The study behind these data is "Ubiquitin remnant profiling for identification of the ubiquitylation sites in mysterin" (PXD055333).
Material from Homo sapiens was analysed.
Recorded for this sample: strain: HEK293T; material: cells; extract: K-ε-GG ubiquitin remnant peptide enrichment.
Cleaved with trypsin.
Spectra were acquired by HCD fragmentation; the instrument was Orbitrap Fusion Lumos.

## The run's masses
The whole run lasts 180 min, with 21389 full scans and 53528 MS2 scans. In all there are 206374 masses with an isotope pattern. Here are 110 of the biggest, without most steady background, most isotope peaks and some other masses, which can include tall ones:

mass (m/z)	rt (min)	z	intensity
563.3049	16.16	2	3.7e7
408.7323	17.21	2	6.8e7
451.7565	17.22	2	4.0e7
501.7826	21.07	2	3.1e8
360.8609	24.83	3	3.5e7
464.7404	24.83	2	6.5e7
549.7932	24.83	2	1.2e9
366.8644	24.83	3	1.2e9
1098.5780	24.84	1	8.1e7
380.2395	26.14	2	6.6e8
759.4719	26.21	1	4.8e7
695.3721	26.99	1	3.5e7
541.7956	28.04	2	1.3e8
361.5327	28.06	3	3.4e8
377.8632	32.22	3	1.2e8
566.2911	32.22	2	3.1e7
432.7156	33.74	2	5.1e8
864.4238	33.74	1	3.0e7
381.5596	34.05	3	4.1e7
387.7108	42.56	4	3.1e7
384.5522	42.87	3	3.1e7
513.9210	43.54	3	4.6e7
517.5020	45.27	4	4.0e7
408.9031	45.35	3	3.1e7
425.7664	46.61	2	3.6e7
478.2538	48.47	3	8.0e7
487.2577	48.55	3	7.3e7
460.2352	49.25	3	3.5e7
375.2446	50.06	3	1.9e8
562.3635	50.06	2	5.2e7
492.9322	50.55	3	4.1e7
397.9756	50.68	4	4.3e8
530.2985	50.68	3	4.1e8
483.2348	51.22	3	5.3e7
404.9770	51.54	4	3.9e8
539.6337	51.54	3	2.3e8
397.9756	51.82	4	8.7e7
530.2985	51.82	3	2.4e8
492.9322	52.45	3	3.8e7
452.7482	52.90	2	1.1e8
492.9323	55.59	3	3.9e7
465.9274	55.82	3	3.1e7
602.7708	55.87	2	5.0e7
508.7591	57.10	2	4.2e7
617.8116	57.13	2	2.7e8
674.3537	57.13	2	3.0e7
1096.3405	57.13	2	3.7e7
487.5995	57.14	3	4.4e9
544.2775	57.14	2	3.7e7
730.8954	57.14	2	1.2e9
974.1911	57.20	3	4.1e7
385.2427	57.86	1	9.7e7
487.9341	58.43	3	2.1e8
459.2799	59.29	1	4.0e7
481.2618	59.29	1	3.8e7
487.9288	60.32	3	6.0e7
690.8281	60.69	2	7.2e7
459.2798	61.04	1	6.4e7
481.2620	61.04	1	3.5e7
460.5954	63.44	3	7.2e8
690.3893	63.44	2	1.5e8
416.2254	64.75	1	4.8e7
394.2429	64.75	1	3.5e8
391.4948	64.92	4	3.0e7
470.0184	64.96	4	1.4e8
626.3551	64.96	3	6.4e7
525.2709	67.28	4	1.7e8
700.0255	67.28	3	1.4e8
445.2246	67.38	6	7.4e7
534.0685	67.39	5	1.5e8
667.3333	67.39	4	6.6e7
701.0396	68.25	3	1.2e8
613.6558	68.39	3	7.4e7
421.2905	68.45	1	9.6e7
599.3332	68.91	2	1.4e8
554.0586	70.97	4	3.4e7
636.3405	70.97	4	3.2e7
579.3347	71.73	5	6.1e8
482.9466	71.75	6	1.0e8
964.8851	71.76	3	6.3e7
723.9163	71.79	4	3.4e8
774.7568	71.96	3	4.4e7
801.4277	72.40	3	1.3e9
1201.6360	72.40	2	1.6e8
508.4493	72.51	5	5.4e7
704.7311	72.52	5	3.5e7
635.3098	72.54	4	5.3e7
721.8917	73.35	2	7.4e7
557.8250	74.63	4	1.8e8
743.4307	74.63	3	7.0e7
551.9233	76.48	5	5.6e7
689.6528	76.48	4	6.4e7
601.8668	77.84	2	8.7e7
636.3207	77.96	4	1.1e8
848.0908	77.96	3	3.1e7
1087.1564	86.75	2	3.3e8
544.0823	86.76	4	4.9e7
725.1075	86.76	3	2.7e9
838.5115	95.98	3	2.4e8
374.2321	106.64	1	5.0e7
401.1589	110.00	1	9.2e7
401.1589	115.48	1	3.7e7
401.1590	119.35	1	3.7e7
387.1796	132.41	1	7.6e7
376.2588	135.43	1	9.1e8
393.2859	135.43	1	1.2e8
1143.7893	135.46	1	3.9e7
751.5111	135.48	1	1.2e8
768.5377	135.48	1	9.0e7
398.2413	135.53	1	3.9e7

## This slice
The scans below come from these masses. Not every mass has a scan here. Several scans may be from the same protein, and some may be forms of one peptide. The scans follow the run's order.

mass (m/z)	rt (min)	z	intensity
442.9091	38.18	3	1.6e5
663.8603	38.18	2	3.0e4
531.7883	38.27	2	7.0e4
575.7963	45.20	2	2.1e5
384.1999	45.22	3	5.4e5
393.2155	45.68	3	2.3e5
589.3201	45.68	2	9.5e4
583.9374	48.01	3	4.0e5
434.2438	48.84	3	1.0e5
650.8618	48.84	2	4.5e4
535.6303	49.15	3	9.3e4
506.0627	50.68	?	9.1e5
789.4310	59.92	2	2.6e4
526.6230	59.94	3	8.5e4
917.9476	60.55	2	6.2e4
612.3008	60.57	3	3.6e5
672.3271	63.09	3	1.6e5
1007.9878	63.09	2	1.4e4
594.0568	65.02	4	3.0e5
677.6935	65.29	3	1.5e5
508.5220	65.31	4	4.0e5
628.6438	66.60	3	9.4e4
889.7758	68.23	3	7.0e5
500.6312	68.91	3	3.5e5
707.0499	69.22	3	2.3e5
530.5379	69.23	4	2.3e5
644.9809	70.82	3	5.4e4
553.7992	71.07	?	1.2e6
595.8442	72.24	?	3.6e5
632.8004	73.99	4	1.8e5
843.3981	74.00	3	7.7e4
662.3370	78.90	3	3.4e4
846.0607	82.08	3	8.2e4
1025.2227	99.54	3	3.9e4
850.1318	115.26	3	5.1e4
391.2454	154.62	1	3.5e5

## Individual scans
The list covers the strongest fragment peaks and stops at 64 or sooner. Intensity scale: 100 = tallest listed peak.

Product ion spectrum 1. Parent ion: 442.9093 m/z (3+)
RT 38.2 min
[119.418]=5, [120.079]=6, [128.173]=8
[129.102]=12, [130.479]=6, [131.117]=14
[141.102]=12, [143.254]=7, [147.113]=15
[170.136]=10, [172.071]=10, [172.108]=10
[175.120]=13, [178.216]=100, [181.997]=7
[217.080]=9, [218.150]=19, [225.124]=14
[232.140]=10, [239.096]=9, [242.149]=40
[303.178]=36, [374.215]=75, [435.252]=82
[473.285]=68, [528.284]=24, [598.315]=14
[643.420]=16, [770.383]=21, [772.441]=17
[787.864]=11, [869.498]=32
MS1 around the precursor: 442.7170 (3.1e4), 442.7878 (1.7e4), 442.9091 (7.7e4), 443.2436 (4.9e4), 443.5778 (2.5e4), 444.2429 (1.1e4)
Best hit: IQESPGK[GG]VAAGR
Probability correct: 0.99
From: DNA replication licensing factor MCM2 (MCM2, P49736)
Fragment ions: y1 175.120, int(ES) 217.080, b2-NH3 225.124, y2 232.140, b2 242.149, y3 303.178, y4 374.215, y8++ 435.252, y5 473.285, y11-H2O++ 598.315, y7 772.441, y8 869.498

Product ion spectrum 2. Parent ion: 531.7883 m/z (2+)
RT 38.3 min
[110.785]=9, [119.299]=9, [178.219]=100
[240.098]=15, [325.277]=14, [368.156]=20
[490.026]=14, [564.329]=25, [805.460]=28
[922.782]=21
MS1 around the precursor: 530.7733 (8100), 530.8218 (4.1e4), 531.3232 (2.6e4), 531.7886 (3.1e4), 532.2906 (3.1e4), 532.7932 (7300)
Best hit: EQQLFK[GG]R
Probability correct: 0.90
From: Importin subunit alpha-7 (KPNA6, O60684)
Fragment ions: b2-H2O 240.098, b3-H2O 368.156, y3 564.329, y5 805.460

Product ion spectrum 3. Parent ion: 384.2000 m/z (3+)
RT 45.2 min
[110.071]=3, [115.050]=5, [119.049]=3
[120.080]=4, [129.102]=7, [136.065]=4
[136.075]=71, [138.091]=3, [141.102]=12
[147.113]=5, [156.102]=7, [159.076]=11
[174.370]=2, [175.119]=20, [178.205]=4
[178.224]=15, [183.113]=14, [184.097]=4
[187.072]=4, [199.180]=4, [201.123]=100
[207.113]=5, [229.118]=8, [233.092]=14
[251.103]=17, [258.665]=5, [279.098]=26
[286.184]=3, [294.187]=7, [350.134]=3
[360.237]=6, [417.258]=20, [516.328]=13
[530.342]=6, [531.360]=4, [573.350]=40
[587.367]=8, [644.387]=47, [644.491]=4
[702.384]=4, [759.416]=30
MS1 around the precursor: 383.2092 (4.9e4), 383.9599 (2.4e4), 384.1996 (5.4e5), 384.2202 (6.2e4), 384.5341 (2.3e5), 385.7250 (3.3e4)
Best hit: DLYDAGVK[GG]R
Probability correct: 0.99
From: Annexin A2 (ANXA2, P07355) (or a close relative)
Fragment ions: Y immonium 136.075, int(DA-CO) 159.076, y1 175.119, int(DA) 187.072, a2 201.123, b2 229.118, int(YD-CO) 251.103, y3++ 258.665, int(YD) 279.098, int(YDA) 350.134, y2 417.258, y3 516.328, y4 573.350, y5 644.387, y6 759.416

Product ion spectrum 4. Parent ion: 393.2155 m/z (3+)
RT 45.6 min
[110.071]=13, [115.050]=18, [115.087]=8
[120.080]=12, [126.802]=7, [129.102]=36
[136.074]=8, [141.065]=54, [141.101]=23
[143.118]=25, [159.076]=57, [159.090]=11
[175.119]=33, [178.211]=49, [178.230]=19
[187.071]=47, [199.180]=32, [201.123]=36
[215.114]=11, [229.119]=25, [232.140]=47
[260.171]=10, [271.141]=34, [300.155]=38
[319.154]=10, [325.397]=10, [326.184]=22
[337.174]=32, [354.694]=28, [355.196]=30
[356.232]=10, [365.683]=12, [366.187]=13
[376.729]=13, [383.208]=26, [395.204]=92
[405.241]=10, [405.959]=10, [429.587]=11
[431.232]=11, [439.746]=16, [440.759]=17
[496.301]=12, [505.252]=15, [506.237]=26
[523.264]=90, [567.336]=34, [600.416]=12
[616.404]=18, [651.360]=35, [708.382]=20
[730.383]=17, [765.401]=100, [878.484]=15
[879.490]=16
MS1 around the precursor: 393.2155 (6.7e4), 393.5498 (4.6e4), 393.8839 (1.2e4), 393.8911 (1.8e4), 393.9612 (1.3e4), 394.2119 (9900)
Best hit: ADLIK[GG]QYGR
Probability correct: 0.99
From: Inactive hydroxysteroid dehydrogenase-like protein 1 (HSDL1, Q3SXM5)
Fragment ions: Y immonium 136.074, a2 159.076, y1 175.119, b2 187.071, int(DL-CO) 201.123, y2-NH3 215.114, int(DL) 229.119, y2 232.140, b3 300.155, int(IK[GG]) 356.232, y3 395.204, y6-NH3++ 431.232, y6++ 439.746, y4-H2O 505.252, y4-NH3 506.237, y4 523.264, y5 765.401, y6 878.484, y6 13C 879.490

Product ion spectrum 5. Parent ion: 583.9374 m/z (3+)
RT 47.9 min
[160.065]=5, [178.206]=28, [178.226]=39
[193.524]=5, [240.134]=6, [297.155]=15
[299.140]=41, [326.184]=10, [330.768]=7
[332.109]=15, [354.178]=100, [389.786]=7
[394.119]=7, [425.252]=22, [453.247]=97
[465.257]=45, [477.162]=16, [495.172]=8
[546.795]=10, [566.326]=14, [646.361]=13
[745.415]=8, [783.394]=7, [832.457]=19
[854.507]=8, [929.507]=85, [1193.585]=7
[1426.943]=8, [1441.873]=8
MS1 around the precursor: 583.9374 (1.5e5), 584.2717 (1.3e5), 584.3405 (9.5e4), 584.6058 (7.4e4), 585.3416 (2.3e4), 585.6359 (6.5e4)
Best hit: YYDDTYPSVK[GG]EQK
Probability correct: 0.75
Close rivals: YYDDTYPSVKEQK[GG] [0.15]
Localization is not certain.
From: Coatomer subunit zeta-1 (COPZ1, P61923)
Fragment ions, taking the likeliest candidate: a2 299.140, int(DDT) 332.109, y7++ 465.257, int(YDDT) 495.172, y8++ 546.795, y4 646.361, y5 745.415, y6 832.457, y7 929.507

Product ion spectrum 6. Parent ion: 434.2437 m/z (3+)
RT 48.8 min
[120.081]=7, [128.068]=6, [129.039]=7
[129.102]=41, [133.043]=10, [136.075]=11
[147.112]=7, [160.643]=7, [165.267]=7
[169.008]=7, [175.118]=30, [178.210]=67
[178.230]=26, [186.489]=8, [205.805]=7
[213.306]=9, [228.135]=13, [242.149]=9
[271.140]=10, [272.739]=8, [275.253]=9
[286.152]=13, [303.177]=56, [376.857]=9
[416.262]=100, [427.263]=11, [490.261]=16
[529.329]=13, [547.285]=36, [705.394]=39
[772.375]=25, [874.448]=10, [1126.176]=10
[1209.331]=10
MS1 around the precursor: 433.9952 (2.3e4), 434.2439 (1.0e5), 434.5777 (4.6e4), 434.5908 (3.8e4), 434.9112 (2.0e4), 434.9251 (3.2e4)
Best hit: LK[GG]AAC[Carbamidomethyl]NLLQR
Probability correct: 0.99
From: ATP-dependent 6-phosphofructokinase, platelet type (PFKP, Q01813)
Fragment ions: C(cam) immonium 133.043, y1 175.118, y2-NH3 286.152, y2 303.177, y3 416.262, b3 427.263, b6 772.375, y7 874.448

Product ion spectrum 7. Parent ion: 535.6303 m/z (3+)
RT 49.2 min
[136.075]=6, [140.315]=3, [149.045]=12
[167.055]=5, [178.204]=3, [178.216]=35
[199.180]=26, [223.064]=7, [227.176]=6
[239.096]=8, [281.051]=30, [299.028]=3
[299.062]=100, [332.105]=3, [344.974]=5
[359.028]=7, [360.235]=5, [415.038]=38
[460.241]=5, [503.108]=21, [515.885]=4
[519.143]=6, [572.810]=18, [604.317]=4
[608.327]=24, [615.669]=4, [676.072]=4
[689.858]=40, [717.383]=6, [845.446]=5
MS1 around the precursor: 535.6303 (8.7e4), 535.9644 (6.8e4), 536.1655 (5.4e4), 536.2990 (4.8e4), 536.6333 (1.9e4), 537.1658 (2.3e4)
Best hit: unassigned

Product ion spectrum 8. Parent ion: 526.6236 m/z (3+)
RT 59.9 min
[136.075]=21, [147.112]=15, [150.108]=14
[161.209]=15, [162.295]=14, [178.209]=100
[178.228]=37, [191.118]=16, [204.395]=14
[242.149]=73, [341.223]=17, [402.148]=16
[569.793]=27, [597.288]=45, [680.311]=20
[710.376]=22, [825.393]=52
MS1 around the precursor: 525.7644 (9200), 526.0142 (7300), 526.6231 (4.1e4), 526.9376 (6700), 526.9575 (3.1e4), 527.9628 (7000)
Best hit: LQVVAK[GG]DIADTYK
Probability correct: 0.99
From: Inactive hydroxysteroid dehydrogenase-like protein 1 (HSDL1, Q3SXM5)
Fragment ions: Y immonium 136.075, y1 147.112, b2 242.149, b3 341.223, y9++ 569.793, y5 597.288, y6 710.376, y7 825.393

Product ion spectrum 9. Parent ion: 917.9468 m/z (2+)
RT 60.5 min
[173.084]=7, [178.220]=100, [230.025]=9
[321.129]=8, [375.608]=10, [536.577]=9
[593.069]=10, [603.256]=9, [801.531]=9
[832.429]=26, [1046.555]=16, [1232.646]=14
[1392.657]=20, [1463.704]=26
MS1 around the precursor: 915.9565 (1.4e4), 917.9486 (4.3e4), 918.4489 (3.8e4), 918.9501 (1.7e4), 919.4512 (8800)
Best hit: K[GG]EAC[Carbamidomethyl]WTISNITAGNR
Probability correct: 0.90
From: Importin subunit alpha-7 (KPNA6, O60684) (or a close relative)
Fragment ions: b4 603.256, y8 832.429, y10 1046.555, y11 1232.646, y12 1392.657, y13 1463.704

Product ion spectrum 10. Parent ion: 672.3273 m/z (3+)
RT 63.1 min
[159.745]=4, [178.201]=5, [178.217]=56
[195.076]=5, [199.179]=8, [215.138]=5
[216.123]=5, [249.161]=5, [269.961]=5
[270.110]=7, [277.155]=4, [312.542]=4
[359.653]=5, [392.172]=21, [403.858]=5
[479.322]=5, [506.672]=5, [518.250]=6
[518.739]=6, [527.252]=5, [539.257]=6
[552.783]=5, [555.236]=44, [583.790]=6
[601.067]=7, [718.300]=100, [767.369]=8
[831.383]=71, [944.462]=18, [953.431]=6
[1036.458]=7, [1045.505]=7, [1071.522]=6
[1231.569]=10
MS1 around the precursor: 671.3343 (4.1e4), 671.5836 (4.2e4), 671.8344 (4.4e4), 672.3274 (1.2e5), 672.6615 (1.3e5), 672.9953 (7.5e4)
Best hit: QQGK[GG]EVGETLLYYGC[Carbamidomethyl]R
Probability correct: 0.90
From: NADPH--cytochrome P450 reductase (POR, P16435)
Fragment ions: int(TL) 215.138, int(LY-CO) 249.161, int(LY) 277.155, y5++ 359.653, y3 392.172, b9-H2O++ 527.252, b4-NH3 539.257, y4 555.236, b10-H2O++ 583.790, y5 718.300, b6-NH3 767.369, y6 831.383, y7 944.462, b8-NH3 953.431, y8 1045.505, y10 1231.569

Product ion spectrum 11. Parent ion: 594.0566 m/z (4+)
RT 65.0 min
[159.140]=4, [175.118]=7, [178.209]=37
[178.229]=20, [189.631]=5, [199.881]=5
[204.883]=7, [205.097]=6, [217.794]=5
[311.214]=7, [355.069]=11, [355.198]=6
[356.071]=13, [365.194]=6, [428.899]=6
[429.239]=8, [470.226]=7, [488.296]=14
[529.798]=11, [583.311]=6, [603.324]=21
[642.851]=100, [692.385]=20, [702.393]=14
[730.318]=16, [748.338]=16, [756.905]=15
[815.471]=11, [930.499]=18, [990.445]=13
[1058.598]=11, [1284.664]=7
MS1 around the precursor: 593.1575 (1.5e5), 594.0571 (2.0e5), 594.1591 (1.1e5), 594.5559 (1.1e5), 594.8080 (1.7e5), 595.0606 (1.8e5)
Best hit: FGAQQDTIEVPEKDLVDK[GG]AR
Probability correct: 0.99
From: DNA replication licensing factor MCM2 (MCM2, P49736)
Fragment ions: y1 175.118, b2 205.097, int(PEK) 355.198, y10+++ 428.899, int(PEKD) 470.226, y3 488.296, y8++ 529.798, int(PEKDL) 583.311, y4 603.324, y10++ 642.851, y11++ 692.385, y5 702.393, b7-H2O 730.318, b7 748.338, y12++ 756.905, y6 815.471, y7 930.499, b9 990.445, y8 1058.598

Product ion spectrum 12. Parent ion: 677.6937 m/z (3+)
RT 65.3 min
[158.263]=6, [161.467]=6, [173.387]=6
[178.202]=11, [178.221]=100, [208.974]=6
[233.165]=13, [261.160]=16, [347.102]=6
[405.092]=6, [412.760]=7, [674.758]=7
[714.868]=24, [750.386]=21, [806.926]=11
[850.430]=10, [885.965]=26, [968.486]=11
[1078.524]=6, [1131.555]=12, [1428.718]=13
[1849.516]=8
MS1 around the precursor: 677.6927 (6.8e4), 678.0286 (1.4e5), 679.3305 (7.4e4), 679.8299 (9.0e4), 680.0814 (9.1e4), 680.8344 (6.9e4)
Best hit: IFASIAPSIYGHEDIK[GG]R
Probability correct: 0.90
From: DNA replication licensing factor MCM2 (MCM2, P49736)
Fragment ions: a2 233.165, b2 261.160, y11++ 714.868, y12++ 750.386, y13++ 806.926, y14++ 850.430, y15++ 885.965, y7 968.486, y8 1131.555, y11 1428.718

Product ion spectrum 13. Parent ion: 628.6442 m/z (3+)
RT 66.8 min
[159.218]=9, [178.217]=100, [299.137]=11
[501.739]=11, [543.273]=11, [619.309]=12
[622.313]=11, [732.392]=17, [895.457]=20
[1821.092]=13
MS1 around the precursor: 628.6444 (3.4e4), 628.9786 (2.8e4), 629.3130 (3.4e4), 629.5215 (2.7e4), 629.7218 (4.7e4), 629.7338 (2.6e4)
Best hit: YGK[GG]SLYYYIQQDTK
Probability correct: 0.60
From: Annexin A2 (ANXA2, P07355) (or a close relative), if the peptide is right
Fragment ions: y5 619.309, y6 732.392, y7 895.457

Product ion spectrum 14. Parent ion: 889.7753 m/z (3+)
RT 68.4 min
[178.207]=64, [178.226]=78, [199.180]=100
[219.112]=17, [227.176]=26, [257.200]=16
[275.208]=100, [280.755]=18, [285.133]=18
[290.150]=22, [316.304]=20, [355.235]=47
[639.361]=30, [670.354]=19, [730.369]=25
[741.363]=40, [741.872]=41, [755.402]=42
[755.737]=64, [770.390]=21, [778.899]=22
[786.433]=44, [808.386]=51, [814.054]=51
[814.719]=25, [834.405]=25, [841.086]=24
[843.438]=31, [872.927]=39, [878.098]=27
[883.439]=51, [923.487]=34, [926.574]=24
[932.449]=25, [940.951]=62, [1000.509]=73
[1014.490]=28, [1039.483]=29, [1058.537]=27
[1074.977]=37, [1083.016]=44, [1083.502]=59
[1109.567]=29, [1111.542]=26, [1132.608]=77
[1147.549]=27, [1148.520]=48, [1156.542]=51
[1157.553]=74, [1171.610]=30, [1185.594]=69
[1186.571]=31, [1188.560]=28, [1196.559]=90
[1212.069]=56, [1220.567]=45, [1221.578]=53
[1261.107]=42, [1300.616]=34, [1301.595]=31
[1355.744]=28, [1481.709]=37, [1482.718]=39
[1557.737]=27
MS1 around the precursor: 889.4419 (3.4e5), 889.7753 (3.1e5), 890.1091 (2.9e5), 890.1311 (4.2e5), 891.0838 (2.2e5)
Best hit: no reliable match
Some peaks fit a peptide that may have been co-isolated: LIQFHFHWGSLDGQGSEHTVDKK (3+, m/z 889.44): b2 227.176, y2 275.208, b3 355.235, b5 639.361, b6 786.433, b7 923.487, y9 1000.509, b8 1109.567, y12 1300.616

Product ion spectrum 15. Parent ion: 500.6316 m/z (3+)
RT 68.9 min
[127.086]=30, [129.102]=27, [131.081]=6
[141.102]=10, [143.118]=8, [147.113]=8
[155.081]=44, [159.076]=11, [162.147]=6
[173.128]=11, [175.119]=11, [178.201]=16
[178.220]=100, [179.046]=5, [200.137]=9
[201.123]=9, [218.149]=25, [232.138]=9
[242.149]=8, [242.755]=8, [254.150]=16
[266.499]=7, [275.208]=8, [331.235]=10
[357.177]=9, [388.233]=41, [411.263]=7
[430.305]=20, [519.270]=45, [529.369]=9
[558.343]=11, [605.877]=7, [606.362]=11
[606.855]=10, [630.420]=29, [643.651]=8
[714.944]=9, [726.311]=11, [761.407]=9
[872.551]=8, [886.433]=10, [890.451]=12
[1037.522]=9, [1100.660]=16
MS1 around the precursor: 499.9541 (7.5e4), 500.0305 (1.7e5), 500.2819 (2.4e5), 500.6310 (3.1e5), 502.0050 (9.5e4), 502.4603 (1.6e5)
Best hit: ASLQDLK[GG]TVVIAK
Probability correct: 0.99
From: Nischarin (NISCH, Q9Y2I1)
Fragment ions: y1-H2O 129.102, a2 131.081, y1 147.113, b2 159.076, y2-H2O 200.137, y2-NH3 201.123, y2 218.149, b3-H2O 254.150, y3 331.235, int(LQD) 357.177, y4 430.305, y5 529.369, y10-NH3++ 606.362, y6 630.420, y7 872.551, y9 1100.660

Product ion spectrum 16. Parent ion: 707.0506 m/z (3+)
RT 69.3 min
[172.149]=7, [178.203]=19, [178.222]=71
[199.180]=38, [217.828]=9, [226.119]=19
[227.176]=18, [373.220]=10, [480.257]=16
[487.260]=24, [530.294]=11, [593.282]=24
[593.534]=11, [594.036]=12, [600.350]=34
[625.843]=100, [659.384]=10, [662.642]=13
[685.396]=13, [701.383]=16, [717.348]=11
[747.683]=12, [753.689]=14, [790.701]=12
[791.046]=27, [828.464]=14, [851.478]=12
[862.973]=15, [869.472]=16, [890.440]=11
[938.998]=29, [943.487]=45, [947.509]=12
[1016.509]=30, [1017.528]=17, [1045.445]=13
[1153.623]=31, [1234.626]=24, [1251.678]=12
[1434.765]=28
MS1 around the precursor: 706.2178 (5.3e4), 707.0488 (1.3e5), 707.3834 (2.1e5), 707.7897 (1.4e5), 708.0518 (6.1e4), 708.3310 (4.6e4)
Best hit: LLSK[GG]EPSPPIDEVINTPR
Probability correct: 0.99
From: Importin subunit alpha-7 (KPNA6, O60684)
Fragment ions: a2 199.180, b2 227.176, y3 373.220, y4 487.260, y5 600.350, y11++ 625.843, b5 685.396, precursor-NH3+++ 701.383, y7 828.464, b7-H2O 851.478, b7 869.472, y8 943.487, y10 1153.623, y13 1434.765

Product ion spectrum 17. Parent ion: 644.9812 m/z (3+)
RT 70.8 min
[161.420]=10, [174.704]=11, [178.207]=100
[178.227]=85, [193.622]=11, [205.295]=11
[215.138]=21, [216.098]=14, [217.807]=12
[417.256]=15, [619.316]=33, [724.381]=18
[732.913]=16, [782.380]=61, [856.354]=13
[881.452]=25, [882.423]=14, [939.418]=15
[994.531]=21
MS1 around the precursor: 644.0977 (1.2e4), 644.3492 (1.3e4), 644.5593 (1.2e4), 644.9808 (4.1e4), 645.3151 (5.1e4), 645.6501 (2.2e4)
Best hit: SQGC[Carbamidomethyl]FPVYLVYSDK[GG]R
Probability correct: 0.90
From: Nischarin (NISCH, Q9Y2I1)
Fragment ions: b2 216.098, y2 417.256, y4 619.316, y5 782.380, y6 881.452, y7 994.531

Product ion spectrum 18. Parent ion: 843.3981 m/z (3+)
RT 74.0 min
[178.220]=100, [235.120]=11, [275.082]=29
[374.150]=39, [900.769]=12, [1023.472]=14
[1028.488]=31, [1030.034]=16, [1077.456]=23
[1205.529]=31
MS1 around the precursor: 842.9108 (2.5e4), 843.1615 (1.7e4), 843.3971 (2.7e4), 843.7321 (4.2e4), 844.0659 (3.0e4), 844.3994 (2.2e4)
Best hit: C[Carbamidomethyl]NVVPHFNK[GG]IQDFNDTFYR
Probability correct: 0.90
From: NEDD8-activating enzyme E1 catalytic subunit (UBA3, Q8TBC4)
Fragment ions: int(PH) 235.120, b2 275.082, b3 374.150, y15++ 1028.488, y8 1077.456, y9 1205.529

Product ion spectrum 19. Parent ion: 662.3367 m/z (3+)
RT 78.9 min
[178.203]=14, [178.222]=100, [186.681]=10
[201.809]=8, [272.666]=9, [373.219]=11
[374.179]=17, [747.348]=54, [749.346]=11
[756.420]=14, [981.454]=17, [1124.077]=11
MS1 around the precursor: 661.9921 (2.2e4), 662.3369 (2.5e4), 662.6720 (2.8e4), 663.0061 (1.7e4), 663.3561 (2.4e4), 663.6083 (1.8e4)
Best hit: K[GG]LPVGFTFSFPC[Carbamidomethyl]QQSK
Probability correct: 0.60
From: Hexokinase-1 (HK1, P19367), if the peptide is right
Fragment ions: y6++ 374.179, y6 747.348, y8 981.454

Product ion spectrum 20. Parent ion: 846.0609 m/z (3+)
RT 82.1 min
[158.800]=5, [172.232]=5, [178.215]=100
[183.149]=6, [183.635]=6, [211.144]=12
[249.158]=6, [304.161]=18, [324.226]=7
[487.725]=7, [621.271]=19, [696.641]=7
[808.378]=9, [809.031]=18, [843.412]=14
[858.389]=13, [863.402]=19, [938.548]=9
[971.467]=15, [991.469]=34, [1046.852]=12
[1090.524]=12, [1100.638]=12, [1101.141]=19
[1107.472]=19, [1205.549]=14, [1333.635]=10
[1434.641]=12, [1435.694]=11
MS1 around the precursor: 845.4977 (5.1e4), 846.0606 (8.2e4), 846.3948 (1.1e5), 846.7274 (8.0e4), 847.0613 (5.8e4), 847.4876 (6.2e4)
Best hit: LPLMEC[Carbamidomethyl]VQMTQDVQK[GG]AMDER
Probability correct: 0.99
From: ATP-dependent 6-phosphofructokinase, platelet type (PFKP, Q01813)
Fragment ions: a2 183.149, b2 211.144, y2 304.161, b3 324.226, y7-NH3++ 487.725, y5 621.271, b7 843.412, y6 863.402, b8 971.467, y7 991.469, y8 1090.524, y9 1205.549, y10 1333.635, y11 1434.641

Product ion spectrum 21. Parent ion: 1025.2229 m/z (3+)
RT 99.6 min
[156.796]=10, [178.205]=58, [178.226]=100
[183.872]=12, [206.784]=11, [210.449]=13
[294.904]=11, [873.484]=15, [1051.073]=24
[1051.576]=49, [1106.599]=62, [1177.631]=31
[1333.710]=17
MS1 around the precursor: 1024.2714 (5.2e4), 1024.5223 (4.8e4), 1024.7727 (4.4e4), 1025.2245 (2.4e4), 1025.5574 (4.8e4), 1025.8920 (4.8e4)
Best hit: LPFK[GG]ATTPVIM[Oxidation]VGPGTGVAPFIGFIQER
Probability correct: 0.60
From: NADPH--cytochrome P450 reductase (POR, P16435), if the peptide is right
Fragment ions: b7 873.484, b9-H2O 1051.576, y9 1106.599, y10 1177.631, y12 1333.710

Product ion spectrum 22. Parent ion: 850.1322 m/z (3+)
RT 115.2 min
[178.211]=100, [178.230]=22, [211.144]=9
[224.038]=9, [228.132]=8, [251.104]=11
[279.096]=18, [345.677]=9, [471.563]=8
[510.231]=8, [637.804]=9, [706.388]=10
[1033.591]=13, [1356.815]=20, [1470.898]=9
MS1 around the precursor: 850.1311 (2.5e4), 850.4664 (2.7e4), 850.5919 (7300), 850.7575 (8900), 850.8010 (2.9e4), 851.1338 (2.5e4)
Best hit: DYVLNC[Carbamidomethyl]SILNPLLTLLTK[GG]STR
Probability correct: 0.60
From: Importin subunit alpha-7 (KPNA6, O60684), if the peptide is right
Fragment ions: a2 251.104, b2 279.096, y5 706.388, y8 1033.591, y11 1356.815

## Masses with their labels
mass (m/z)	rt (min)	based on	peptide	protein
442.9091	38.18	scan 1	IQESPGK[GG]VAAGR	MCM2
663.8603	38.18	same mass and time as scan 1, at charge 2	IQESPGK[GG]VAAGR	MCM2
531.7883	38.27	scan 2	EQQLFK[GG]R	KPNA6
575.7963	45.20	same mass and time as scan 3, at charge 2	DLYDAGVK[GG]R	ANXA2 (or a close relative)
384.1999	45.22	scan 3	DLYDAGVK[GG]R	ANXA2 (or a close relative)
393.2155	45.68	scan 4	ADLIK[GG]QYGR	HSDL1
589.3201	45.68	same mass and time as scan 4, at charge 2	ADLIK[GG]QYGR	HSDL1
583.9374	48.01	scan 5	YYDDTYPSVK[GG]EQK (site uncertain)	COPZ1
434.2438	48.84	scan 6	LK[GG]AAC[Carbamidomethyl]NLLQR	PFKP
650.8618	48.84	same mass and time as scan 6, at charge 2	LK[GG]AAC[Carbamidomethyl]NLLQR	PFKP
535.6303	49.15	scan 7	unlabelled	-
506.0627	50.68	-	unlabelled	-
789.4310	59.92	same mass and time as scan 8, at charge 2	LQVVAK[GG]DIADTYK	HSDL1
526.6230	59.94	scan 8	LQVVAK[GG]DIADTYK	HSDL1
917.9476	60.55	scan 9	K[GG]EAC[Carbamidomethyl]WTISNITAGNR	KPNA6 (or a close relative)
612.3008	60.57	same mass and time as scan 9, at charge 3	K[GG]EAC[Carbamidomethyl]WTISNITAGNR	KPNA6 (or a close relative)
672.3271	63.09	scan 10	QQGK[GG]EVGETLLYYGC[Carbamidomethyl]R	POR
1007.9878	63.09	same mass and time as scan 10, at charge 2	QQGK[GG]EVGETLLYYGC[Carbamidomethyl]R	POR
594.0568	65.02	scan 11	FGAQQDTIEVPEKDLVDK[GG]AR	MCM2
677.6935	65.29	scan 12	IFASIAPSIYGHEDIK[GG]R	MCM2
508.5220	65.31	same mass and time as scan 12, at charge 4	IFASIAPSIYGHEDIK[GG]R	MCM2
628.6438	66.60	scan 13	YGK[GG]SLYYYIQQDTK (uncertain)	ANXA2 (or a close relative), if the peptide is right
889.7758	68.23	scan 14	unlabelled	-
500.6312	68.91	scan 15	ASLQDLK[GG]TVVIAK	NISCH
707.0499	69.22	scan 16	LLSK[GG]EPSPPIDEVINTPR	KPNA6
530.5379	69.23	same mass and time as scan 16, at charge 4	LLSK[GG]EPSPPIDEVINTPR	KPNA6
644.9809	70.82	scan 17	SQGC[Carbamidomethyl]FPVYLVYSDK[GG]R	NISCH
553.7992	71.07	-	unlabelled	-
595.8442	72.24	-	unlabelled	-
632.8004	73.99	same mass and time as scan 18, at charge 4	C[Carbamidomethyl]NVVPHFNK[GG]IQDFNDTFYR	UBA3
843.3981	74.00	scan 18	C[Carbamidomethyl]NVVPHFNK[GG]IQDFNDTFYR	UBA3
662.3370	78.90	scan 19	K[GG]LPVGFTFSFPC[Carbamidomethyl]QQSK (uncertain)	HK1, if the peptide is right
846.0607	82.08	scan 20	LPLMEC[Carbamidomethyl]VQMTQDVQK[GG]AMDER	PFKP
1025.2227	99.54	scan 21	LPFK[GG]ATTPVIM[Oxidation]VGPGTGVAPFIGFIQER (uncertain)	POR, if the peptide is right
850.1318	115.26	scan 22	DYVLNC[Carbamidomethyl]SILNPLLTLLTK[GG]STR (uncertain)	KPNA6, if the peptide is right
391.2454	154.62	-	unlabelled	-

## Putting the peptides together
- Scans 1, 11 and 12: 3 peptides of DNA replication licensing factor MCM2 (MCM2, P49736). These scans cover residues 378-389, 477-493 and 851-870 of its 904 residues.
- Scans 2, 9 and 16: 3 peptides of Importin subunit alpha-7 (KPNA6, O60684). These scans cover residues 44-50, 107-124 and 354-368 of its 536 residues. 1 of the peptides could also come from a close relative. Scan 22 may belong here too.
- Scans 4 and 8: 2 peptides of Inactive hydroxysteroid dehydrogenase-like protein 1 (HSDL1, Q3SXM5). These scans cover residues 60-68 and 104-116 of its 330 residues.
- Scans 6 and 20: 2 peptides of ATP-dependent 6-phosphofructokinase, platelet type (PFKP, Q01813). These scans cover residues 108-117 and 355-374 of its 784 residues.
- Scans 15 and 17: 2 peptides of Nischarin (NISCH, Q9Y2I1). These scans cover residues 852-866 and 1003-1015 of its 1504 residues.